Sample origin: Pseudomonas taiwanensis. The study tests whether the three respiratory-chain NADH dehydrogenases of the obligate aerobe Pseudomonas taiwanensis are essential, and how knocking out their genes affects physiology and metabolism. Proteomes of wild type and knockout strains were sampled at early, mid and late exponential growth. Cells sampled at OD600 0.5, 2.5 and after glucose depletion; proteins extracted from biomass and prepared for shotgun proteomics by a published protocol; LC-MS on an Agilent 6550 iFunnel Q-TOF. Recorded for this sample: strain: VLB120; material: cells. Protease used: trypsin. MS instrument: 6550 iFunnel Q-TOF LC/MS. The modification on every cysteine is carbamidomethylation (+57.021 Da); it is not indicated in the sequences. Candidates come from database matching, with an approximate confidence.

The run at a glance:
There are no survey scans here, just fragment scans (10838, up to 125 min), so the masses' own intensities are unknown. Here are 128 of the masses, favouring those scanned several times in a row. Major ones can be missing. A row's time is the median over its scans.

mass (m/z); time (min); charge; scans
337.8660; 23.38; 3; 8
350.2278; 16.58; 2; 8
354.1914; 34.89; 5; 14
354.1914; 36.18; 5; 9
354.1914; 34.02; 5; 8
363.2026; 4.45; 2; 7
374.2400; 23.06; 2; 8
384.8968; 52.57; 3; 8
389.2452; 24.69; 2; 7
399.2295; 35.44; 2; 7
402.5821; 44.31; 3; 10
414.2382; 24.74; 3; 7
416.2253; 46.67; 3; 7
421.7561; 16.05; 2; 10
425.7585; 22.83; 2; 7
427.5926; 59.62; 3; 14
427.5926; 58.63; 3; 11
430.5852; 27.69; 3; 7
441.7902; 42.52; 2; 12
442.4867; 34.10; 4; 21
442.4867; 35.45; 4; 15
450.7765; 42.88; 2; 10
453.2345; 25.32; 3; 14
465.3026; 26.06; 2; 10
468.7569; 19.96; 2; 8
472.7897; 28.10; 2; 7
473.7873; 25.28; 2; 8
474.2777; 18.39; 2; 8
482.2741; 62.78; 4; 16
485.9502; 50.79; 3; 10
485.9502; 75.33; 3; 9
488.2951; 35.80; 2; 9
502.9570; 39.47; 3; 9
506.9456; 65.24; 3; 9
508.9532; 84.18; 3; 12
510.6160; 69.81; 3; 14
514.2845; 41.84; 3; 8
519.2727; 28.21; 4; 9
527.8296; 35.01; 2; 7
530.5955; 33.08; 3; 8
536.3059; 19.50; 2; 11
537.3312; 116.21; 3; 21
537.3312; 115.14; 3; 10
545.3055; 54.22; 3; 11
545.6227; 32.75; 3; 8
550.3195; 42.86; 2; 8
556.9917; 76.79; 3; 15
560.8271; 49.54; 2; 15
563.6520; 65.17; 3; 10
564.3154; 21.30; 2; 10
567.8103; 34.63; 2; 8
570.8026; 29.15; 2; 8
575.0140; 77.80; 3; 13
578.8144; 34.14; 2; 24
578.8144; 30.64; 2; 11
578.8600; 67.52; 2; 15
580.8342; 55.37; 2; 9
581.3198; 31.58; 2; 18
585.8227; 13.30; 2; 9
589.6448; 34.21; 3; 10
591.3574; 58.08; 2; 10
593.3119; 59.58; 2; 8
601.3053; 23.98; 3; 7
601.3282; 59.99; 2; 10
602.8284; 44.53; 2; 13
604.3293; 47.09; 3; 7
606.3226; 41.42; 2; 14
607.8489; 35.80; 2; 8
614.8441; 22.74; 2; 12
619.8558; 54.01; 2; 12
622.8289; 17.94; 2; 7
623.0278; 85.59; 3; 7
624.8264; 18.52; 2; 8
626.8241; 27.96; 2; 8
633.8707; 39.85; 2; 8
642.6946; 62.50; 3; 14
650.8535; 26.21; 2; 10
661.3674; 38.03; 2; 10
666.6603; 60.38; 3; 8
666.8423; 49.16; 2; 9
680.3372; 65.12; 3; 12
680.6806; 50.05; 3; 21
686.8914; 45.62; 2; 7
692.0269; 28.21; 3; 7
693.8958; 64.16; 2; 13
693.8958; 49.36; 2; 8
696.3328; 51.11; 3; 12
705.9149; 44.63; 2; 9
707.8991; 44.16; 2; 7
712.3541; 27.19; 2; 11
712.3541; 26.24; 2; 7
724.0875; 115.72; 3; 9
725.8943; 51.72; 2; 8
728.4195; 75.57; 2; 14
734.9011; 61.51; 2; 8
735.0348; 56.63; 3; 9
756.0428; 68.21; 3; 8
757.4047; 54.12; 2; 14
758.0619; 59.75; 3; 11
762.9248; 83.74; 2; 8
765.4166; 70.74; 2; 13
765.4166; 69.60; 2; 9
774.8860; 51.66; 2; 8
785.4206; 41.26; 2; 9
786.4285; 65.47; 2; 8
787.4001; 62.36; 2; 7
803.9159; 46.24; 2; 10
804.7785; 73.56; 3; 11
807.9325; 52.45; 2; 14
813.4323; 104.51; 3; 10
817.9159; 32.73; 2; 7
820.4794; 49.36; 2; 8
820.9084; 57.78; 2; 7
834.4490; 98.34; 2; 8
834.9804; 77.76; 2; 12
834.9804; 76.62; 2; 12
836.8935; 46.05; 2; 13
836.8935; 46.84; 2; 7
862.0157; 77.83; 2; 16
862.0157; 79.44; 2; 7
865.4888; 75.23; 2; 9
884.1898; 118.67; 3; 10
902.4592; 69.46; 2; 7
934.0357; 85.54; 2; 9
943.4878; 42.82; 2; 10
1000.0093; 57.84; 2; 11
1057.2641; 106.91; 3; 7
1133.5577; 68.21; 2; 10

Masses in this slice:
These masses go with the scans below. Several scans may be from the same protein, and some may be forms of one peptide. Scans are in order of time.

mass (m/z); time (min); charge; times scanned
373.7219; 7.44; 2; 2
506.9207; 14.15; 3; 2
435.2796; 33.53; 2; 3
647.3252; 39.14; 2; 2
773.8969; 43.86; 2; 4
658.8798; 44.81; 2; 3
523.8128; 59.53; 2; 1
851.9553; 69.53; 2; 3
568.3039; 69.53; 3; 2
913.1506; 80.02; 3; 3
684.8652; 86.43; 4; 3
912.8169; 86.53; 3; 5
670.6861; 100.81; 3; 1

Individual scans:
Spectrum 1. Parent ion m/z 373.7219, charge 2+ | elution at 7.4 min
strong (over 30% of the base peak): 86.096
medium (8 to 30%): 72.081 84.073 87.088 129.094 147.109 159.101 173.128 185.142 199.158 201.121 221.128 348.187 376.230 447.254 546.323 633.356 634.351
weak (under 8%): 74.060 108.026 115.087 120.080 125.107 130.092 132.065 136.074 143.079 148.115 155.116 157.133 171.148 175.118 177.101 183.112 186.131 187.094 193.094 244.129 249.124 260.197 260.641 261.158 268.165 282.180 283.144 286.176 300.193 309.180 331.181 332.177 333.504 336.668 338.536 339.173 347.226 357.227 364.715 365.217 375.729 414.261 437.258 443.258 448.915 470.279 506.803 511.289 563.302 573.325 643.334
Match: LSVVSNK
Confidence: confident
Other possibilities: none in contention
What each peak is:
- y2, 261.158
- y3, 348.187
- y4, 447.254
- y5, 546.323
- y6, 633.356
- b2, 201.121
- b3, 300.193
- y2-NH3, 244.129
- b2-H2O, 183.112
- b3-H2O, 282.180
- a2, 173.128
- parent-H2O++, 364.715
- internal-SVV-H2O, 268.165
- internal-SVV, 286.176
- imm. V, 72.081
- imm. L/I, 86.096

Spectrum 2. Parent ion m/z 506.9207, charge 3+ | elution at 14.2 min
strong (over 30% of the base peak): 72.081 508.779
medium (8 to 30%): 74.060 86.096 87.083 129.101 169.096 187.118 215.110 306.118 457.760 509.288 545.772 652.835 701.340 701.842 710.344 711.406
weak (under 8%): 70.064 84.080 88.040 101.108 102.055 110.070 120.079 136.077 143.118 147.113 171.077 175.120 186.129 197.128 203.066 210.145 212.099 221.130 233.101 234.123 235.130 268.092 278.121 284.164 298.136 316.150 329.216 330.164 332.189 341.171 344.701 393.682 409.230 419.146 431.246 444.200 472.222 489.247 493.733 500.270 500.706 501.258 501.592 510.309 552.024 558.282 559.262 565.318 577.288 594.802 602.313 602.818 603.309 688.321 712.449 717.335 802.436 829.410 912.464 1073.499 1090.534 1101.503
Match: VDTINFDRPENAK
Confidence: confident
Other possibilities: none in contention
What each peak is:
- y1, 147.113
- y1++, 74.060
- y3, 332.189
- y5, 558.282
- y7, 829.410
- y9, 1090.534
- y9++, 545.772
- y10++, 602.313
- y11++, 652.835
- y12++, 710.344
- b3, 316.150
- y1-H2O, 129.101
- y4-NH3, 444.200
- y9-NH3, 1073.499
- y12-H2O++, 701.340
- y12-NH3++, 701.842
- b3-H2O, 298.136
- internal-DTI, 330.164
- imm. P, 70.064
- imm. V, 72.081
- imm. K-NH3, 84.080
- imm. L/I, 86.096
- imm. D, 88.040
- imm. K, 101.108
- imm. E, 102.055
- imm. F, 120.079

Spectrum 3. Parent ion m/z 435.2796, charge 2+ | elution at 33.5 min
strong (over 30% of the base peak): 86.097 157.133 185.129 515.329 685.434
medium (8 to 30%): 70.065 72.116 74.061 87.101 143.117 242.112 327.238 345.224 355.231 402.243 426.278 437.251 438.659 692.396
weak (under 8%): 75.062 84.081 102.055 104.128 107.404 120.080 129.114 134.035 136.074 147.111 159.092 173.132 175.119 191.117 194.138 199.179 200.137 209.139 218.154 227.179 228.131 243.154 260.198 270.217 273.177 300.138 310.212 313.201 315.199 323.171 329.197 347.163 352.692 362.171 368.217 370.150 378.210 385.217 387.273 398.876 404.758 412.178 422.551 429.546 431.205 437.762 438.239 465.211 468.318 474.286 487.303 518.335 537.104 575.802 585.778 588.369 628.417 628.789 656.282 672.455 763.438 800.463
Match: AIGIIGGLR
Confidence: confident
Other possibilities: none in contention
What each peak is:
- y1, 175.119
- y3, 345.224
- y4, 402.243
- y5, 515.329
- y6, 628.417
- y7, 685.434
- b2, 185.129
- b4, 355.231
- b5, 468.318
- y4-NH3, 385.217
- a2, 157.133
- a4, 327.238
- parent-H2O++, 426.278
- imm. L/I, 86.097
- imm. R, 129.114
- imm. L/I isotope, 87.101

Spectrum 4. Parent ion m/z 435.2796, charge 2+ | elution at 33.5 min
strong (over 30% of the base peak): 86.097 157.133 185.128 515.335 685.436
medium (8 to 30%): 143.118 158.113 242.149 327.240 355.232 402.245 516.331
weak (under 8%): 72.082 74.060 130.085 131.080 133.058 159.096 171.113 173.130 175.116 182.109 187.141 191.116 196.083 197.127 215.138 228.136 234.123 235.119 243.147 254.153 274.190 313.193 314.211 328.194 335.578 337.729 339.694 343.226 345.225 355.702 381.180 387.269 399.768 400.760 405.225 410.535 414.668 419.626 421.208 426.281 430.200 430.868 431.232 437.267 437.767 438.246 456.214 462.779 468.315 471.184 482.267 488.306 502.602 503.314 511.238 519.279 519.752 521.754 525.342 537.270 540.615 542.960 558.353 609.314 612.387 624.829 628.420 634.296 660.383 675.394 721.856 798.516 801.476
The same precursor as scan 3 and at about the same time. Recurring here: that scan's b4, b5, y1, y3, y4, y5, y6 and y7.
Match: AIGIIGGLR
Confidence: confident
Other possibilities: none in contention
What each peak is:
- y1, 175.116
- y3, 345.225
- y4, 402.245
- y5, 515.335
- y6, 628.420
- y7, 685.436
- y7++, 343.226
- y8, 798.516
- y8++, 399.768
- b2, 185.128
- b3, 242.149
- b4, 355.232
- b5, 468.315
- b6, 525.342
- y3-NH3, 328.194
- a2, 157.133
- a4, 327.240
- parent-H2O++, 426.281
- internal-IG-CO, 143.118
- internal-IG, 171.113
- internal-IGG, 228.136
- imm. L/I, 86.097

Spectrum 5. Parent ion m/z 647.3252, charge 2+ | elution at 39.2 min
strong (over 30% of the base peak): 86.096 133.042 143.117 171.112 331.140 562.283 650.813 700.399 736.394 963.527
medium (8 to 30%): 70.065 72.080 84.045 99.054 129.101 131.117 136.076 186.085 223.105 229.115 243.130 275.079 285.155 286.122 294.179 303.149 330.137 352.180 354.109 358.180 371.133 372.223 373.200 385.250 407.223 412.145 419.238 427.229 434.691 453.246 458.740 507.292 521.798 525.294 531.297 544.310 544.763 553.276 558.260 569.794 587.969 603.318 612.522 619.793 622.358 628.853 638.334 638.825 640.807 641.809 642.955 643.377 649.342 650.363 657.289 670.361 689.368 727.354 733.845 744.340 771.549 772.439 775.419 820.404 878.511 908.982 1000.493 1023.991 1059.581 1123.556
Match: GLCGGLNTNLFK
Confidence: probable
Other possibilities: none in contention
What each peak is:
- y2, 294.179
- y5, 622.358
- y6, 736.394
- y9, 963.527
- y10, 1123.556
- y10++, 562.283
- b2, 171.112
- b3, 331.140
- b6, 558.260
- b10, 1000.493
- y1-H2O, 129.101
- y10-H2O++, 553.276
- a2, 143.117
- a3, 303.149
- parent-H2O++, 638.334
- parent-NH3++, 638.825
- internal-CGG, 275.079
- internal-GLN, 285.155
- internal-NTN, 330.137
- imm. L/I, 86.096
- imm. C(cam), 133.042

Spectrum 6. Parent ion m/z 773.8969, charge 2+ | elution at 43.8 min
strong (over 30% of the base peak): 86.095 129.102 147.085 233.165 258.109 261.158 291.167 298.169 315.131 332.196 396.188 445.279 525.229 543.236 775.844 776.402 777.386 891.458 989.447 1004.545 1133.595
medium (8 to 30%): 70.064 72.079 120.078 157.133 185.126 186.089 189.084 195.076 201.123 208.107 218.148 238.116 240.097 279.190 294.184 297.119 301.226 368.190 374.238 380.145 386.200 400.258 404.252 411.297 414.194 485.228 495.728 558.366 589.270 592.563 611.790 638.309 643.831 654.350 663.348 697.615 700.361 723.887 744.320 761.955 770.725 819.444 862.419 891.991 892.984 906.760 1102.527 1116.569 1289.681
Match: EQGVEIDLCVIGSK
Confidence: probable
Other possibilities: none in contention
What each peak is:
- y3, 291.167
- y4, 404.252
- y6, 663.348
- y8, 891.458
- y9, 1004.545
- y10, 1133.595
- y12, 1289.681
- b2, 258.109
- b3, 315.131
- b4, 414.194
- b5, 543.236
- y1-H2O, 129.102
- y10-NH3, 1116.569
- y13-H2O++, 700.361
- b2-H2O, 240.097
- b3-H2O, 297.119
- b4-H2O, 396.188
- b5-H2O, 525.229
- b6-H2O, 638.309
- imm. V, 72.079
- imm. L/I, 86.095

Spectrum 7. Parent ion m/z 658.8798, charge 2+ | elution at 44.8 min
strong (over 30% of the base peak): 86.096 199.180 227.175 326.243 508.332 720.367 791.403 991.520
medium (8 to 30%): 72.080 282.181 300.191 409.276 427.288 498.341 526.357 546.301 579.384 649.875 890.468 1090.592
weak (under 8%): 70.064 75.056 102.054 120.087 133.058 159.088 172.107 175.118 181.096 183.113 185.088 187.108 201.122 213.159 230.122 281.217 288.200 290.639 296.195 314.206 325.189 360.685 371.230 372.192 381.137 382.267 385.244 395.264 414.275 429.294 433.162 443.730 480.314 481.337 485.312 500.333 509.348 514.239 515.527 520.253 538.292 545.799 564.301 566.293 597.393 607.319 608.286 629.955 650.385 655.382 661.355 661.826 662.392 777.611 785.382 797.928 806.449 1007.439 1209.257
Match: LLVTVAPDGYLR
Confidence: confident
Other possibilities: none in contention
What each peak is:
- y1, 175.118
- y2, 288.200
- y6, 720.367
- y6++, 360.685
- y7, 791.403
- y8, 890.468
- y9, 991.520
- y10, 1090.592
- y10++, 545.799
- b2, 227.175
- b3, 326.243
- b4, 427.288
- b5, 526.357
- b6, 597.393
- b4-H2O, 409.276
- b6-H2O, 579.384
- a2, 199.180
- parent-H2O++, 649.875
- internal-VT-H2O, 183.113
- internal-VT, 201.122
- internal-LV, 213.159
- internal-VTV-H2O, 282.181
- internal-LVT-H2O, 296.195
- internal-VTV, 300.191
- internal-LVT, 314.206
- internal-VTVA, 371.230
- imm. P, 70.064
- imm. V, 72.080
- imm. L/I, 86.096

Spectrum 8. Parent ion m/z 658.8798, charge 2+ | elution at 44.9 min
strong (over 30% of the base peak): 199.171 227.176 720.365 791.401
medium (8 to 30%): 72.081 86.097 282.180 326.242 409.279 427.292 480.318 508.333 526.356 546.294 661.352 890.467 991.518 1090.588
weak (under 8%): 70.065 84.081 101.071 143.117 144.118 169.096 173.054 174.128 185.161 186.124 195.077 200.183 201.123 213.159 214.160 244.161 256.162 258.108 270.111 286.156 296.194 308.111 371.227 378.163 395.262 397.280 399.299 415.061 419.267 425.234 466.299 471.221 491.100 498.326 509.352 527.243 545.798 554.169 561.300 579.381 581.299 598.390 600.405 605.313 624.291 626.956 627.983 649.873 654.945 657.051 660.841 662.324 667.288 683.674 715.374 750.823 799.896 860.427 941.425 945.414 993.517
Same precursor as scan 7 and at about the same time. Shared peaks include that scan's b4, b5, y6, y7, y8, y9, y10 and y10++.
Match: LLVTVAPDGYLR
Confidence: probable
Other possibilities: none in contention
What each peak is:
- y6, 720.365
- y7, 791.401
- y8, 890.467
- y9, 991.518
- y10, 1090.588
- y10++, 545.798
- b2, 227.176
- b3, 326.242
- b4, 427.292
- b5, 526.356
- y5-H2O, 605.313
- b4-H2O, 409.279
- b6-H2O, 579.381
- parent-H2O++, 649.873
- internal-AP, 169.096
- internal-DG, 173.054
- internal-VT, 201.123
- internal-LV, 213.159
- internal-VTVA, 371.227
- imm. P, 70.065
- imm. V, 72.081
- imm. L/I, 86.097

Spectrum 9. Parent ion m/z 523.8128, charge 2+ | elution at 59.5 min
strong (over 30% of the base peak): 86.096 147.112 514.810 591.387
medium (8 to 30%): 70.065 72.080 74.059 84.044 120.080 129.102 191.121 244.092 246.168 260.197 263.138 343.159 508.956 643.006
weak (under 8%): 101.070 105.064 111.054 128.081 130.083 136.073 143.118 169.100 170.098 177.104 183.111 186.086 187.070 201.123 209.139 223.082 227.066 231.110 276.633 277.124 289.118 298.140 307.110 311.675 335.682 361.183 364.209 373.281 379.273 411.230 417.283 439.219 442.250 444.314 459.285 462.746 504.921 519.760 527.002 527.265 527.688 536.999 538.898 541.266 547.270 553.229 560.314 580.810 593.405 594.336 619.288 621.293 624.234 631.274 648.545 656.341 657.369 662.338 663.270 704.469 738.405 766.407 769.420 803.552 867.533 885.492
Match: QDVIFALLK
Confidence: confident
Other possibilities: none in contention
What each peak is:
- y1, 147.112
- y2, 260.197
- y3, 373.281
- y4, 444.314
- y5, 591.387
- y6, 704.469
- y7, 803.552
- b2, 244.092
- b3, 343.159
- y1-H2O, 129.102
- b2-NH3, 227.066
- b4-NH3, 439.219
- b6-H2O, 656.341
- b7-H2O, 769.420
- a1, 101.070
- parent-H2O++, 514.810
- imm. V, 72.080
- imm. Q-NH3, 84.044
- imm. L/I, 86.096
- imm. F, 120.080

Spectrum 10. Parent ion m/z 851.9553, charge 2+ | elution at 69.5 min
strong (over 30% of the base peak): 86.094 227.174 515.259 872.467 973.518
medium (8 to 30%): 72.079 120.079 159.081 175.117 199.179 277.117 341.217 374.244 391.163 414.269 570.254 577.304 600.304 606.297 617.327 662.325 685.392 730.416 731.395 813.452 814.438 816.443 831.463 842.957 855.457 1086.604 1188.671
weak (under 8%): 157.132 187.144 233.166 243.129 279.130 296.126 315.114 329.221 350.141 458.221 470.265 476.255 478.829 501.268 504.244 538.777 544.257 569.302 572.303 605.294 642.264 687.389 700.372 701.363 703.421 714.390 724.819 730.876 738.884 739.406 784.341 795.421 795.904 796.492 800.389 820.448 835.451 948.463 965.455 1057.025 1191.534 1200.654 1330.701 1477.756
Match: ILFENLTPLFPNER
Confidence: confident
Other possibilities: none in contention
What each peak is:
- y1, 175.117
- y4, 515.259
- y5, 662.325
- y7, 872.467
- y8, 973.518
- y9, 1086.604
- y10, 1200.654
- y12++, 738.884
- y13++, 795.421
- b2, 227.174
- b3, 374.244
- b5, 617.327
- b6, 730.416
- b7, 831.463
- b10, 1188.671
- b5-NH3, 600.304
- b7-H2O, 813.452
- b7-NH3, 814.438
- a2, 199.179
- parent-H2O++, 842.957
- internal-FE, 277.117
- internal-FEN, 391.163
- internal-LFEN, 504.244
- imm. L/I, 86.094
- imm. F, 120.079

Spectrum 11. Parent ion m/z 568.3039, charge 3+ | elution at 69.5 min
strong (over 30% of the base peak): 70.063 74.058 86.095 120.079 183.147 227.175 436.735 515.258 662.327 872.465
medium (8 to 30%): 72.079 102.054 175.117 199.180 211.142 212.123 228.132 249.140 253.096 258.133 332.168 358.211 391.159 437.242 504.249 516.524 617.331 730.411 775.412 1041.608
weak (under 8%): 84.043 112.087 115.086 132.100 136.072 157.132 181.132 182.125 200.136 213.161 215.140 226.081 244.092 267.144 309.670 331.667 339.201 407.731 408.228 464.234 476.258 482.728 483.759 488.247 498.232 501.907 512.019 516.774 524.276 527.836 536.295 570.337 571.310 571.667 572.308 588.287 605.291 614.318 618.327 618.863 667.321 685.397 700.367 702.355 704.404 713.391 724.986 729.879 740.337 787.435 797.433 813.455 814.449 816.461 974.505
Same neutral mass as scan 10, in a different charge state and at about the same time. Shared peaks include scan 10's b2, b5, b6, y1, y4, y5 and y7.
Match: ILFENLTPLFPNER
Confidence: confident
Other possibilities: none in contention
What each peak is:
- y1, 175.117
- y4, 515.258
- y4++, 258.133
- y5, 662.327
- y5++, 331.667
- y6, 775.412
- y7, 872.465
- y7++, 436.735
- b2, 227.175
- b5, 617.331
- b6, 730.411
- b9, 1041.608
- y4-NH3, 498.232
- y12-H2O++, 729.879
- b6-NH3, 713.391
- b7-H2O, 813.455
- a2, 199.180
- internal-PL, 211.142
- internal-LT, 215.140
- internal-EN-H2O, 226.081
- internal-EN, 244.092
- internal-PLF, 358.211
- internal-FEN, 391.159
- internal-LFEN, 504.249
- imm. P, 70.063
- imm. L/I, 86.095
- imm. E, 102.054
- imm. R-NH3, 112.087
- imm. F, 120.079

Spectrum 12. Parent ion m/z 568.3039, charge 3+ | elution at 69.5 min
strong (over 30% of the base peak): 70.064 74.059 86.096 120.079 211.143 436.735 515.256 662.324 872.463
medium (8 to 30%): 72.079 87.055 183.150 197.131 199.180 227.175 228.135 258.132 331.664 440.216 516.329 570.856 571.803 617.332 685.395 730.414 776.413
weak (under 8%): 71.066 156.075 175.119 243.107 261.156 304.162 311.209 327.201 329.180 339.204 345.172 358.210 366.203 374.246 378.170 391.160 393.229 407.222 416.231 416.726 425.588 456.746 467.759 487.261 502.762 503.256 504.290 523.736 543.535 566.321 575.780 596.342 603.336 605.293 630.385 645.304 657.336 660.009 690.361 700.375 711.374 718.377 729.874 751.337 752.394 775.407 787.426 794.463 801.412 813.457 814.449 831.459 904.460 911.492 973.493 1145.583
The same precursor as scan 11 and at about the same time. Recurring here: scan 11's y1, y4, y4++, y5, y5++, y6, y7 and y7++.
Match: ILFENLTPLFPNER
Confidence: confident
Other possibilities: none in contention
What each peak is:
- y1, 175.119
- y2, 304.162
- y4, 515.256
- y4++, 258.132
- y5, 662.324
- y5++, 331.664
- y6, 775.407
- y7, 872.463
- y7++, 436.735
- y8++, 487.261
- b2, 227.175
- b3, 374.246
- b5, 617.332
- b6, 730.414
- b7, 831.459
- y5-NH3, 645.304
- y12-H2O++, 729.874
- b7-H2O, 813.457
- b8-NH3, 911.492
- a2, 199.180
- internal-PL-CO, 183.150
- internal-PL, 211.143
- internal-NL, 228.135
- internal-NLT, 329.180
- internal-PLF, 358.210
- internal-FEN, 391.160
- imm. P, 70.064
- imm. T, 74.059
- imm. L/I, 86.096
- imm. N, 87.055
- imm. F, 120.079
- imm. P isotope, 71.066

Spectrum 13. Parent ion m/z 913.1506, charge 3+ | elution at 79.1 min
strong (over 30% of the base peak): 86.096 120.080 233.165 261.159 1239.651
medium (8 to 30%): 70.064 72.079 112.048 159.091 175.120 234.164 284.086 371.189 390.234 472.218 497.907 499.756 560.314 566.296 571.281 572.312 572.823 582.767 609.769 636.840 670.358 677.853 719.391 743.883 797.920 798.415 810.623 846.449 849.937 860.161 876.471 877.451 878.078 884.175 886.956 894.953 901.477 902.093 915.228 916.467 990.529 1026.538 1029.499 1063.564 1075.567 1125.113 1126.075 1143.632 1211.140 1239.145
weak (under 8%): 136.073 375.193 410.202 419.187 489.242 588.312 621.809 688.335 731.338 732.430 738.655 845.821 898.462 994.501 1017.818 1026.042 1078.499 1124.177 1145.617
Match: IFGGNVVAAISHLGEEPSIN[+0.9840]DLIGSVK
Confidence: probable
Other possibilities: none in contention
What each peak is:
- y4, 390.234
- y8, 846.449
- y11, 1143.632
- y11++, 572.312
- y12++, 636.840
- y17++, 898.462
- y19++, 990.529
- y20++, 1026.042
- y21++, 1075.567
- y22++, 1125.113
- y25++, 1239.145
- b2, 261.159
- b5, 489.242
- b6, 588.312
- b16++, 797.920
- b5-NH3, 472.218
- b6-NH3, 571.281
- b7-NH3, 670.358
- a2, 233.165
- a6, 560.314
- imm. P, 70.064
- imm. V, 72.079
- imm. L/I, 86.096
- imm. F, 120.080
- b16++ isotope, 798.415
- y25++ isotope, 1239.651

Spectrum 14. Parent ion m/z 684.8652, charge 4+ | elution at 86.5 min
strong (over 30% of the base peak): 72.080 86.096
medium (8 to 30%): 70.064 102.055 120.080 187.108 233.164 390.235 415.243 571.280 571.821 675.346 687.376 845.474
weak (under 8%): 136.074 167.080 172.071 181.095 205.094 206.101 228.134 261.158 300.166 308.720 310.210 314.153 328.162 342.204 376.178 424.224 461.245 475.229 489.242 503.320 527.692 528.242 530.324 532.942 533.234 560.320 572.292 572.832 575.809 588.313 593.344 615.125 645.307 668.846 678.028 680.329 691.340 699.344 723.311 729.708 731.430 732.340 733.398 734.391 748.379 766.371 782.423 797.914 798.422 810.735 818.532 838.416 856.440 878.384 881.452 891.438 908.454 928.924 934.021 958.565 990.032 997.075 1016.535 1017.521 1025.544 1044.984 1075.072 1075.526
Relative to scan 13, the neutral mass is about 1.00 Da lighter. The peaks in common include scan 13's b2, b5, b6, b16++ and y4. Shifted by that mass, divided by the ion's charge: that scan's y11++ to 571.821, y19++ to 990.032, y20++ to 1025.544, y21++ to 1075.072.
Match: IFGGNVVAAISHLGEEPSINDLIGSVK
Confidence: probable
Other possibilities: none in contention
What each peak is:
- y4, 390.235
- y5, 503.320
- y7, 731.430
- y8, 845.474
- y9, 958.565
- y11++, 571.821
- y19++, 990.032
- y20++, 1025.544
- y21++, 1075.072
- b2, 261.158
- b5, 489.242
- b6, 588.313
- b7, 687.376
- b15++, 733.398
- b16++, 797.914
- y4-NH3++, 187.108
- y20-H2O++, 1016.535
- b3-H2O, 300.166
- b6-NH3, 571.280
- b18-NH3++, 881.452
- a2, 233.164
- a6, 560.320
- internal-GN, 172.071
- internal-IN, 228.134
- internal-GGNV, 328.162
- internal-DLI, 342.204
- imm. P, 70.064
- imm. V, 72.080
- imm. L/I, 86.096
- imm. E, 102.055
- imm. F, 120.080
- b16++ isotope, 798.422

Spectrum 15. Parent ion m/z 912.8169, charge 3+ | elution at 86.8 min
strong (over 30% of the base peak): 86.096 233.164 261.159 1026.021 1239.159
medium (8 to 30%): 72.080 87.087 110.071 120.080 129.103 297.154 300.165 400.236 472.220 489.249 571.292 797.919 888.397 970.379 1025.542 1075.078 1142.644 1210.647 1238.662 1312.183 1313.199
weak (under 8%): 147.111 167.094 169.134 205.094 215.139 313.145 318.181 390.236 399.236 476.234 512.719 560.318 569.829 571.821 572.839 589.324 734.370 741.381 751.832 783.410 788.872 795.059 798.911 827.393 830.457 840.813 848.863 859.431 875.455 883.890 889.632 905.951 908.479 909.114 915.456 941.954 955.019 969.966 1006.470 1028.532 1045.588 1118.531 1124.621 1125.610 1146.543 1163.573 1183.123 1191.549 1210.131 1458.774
Same neutral mass as scan 14, at another charge and at about the same time. The peaks in common include that scan's b2, b5, b16++, y4, y11++, y20++ and y21++.
Match: IFGGNVVAAISHLGEEPSINDLIGSVK
Confidence: probable
Other possibilities: none in contention
What each peak is:
- y1, 147.111
- y4, 390.236
- y10, 1045.588
- y11, 1142.644
- y11++, 571.821
- y20++, 1025.542
- y21++, 1075.078
- y22++, 1124.621
- y24++, 1210.131
- y25++, 1238.662
- y26++, 1312.183
- b2, 261.159
- b3, 318.181
- b5, 489.249
- b16++, 797.919
- y1-H2O, 129.103
- y11-NH3, 1125.610
- b3-H2O, 300.165
- b5-NH3, 472.220
- b6-NH3, 571.292
- b8-NH3, 741.381
- a2, 233.164
- imm. V, 72.080
- imm. L/I, 86.096
- imm. H, 110.071
- imm. F, 120.080
- y25++ isotope, 1239.159

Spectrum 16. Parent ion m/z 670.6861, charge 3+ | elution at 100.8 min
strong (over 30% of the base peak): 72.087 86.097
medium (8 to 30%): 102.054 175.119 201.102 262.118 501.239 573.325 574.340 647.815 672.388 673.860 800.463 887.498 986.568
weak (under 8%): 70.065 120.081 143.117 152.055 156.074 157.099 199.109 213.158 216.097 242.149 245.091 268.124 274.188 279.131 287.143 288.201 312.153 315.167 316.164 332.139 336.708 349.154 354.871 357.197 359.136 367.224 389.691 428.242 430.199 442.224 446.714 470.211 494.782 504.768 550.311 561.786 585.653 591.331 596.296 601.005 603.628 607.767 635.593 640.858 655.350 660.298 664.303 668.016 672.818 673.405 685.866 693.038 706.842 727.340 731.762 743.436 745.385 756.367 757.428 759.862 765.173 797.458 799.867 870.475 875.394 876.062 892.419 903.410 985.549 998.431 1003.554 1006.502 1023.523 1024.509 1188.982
Match: unknown

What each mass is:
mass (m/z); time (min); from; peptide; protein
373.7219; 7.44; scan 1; LSVVSNK; atpG
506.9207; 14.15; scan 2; VDTINFDRPENAK; rho
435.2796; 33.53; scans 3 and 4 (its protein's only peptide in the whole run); AIGIIGGLR; fliS (rests on one peptide)
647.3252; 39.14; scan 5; GLCGGLNTNLFK; atpG
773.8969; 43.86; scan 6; EQGVEIDLCVIGSK; atpG
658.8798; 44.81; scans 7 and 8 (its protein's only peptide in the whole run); LLVTVAPDGYLR; Cephalosporin hydroxylase family protein (A0ABR6VB60) (rests on one peptide)
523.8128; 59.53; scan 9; QDVIFALLK; rho
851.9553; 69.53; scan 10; ILFENLTPLFPNER; rho
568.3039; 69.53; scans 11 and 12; ILFENLTPLFPNER; rho
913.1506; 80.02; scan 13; IFGGNVVAAISHLGEEPSIN[+0.9840]DLIGSVK; atpG
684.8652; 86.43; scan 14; IFGGNVVAAISHLGEEPSINDLIGSVK; atpG
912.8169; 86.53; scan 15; IFGGNVVAAISHLGEEPSINDLIGSVK; atpG
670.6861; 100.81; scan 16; unlabelled; -

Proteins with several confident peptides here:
- Scans 1, 5, 6, 13, 14 and 15: 4 peptides of ATP synthase gamma chain (atpG, A0ABR6V685). These scans cover residues 86-97, 108-121, 128-154 and 168-174 of its 286 residues.
- Scans 2, 9, 10, 11 and 12: 3 peptides of Transcription termination factor Rho (rho, A0ABR6V9X7). These scans cover residues 32-40, 116-128 and 131-144 of its 419 residues.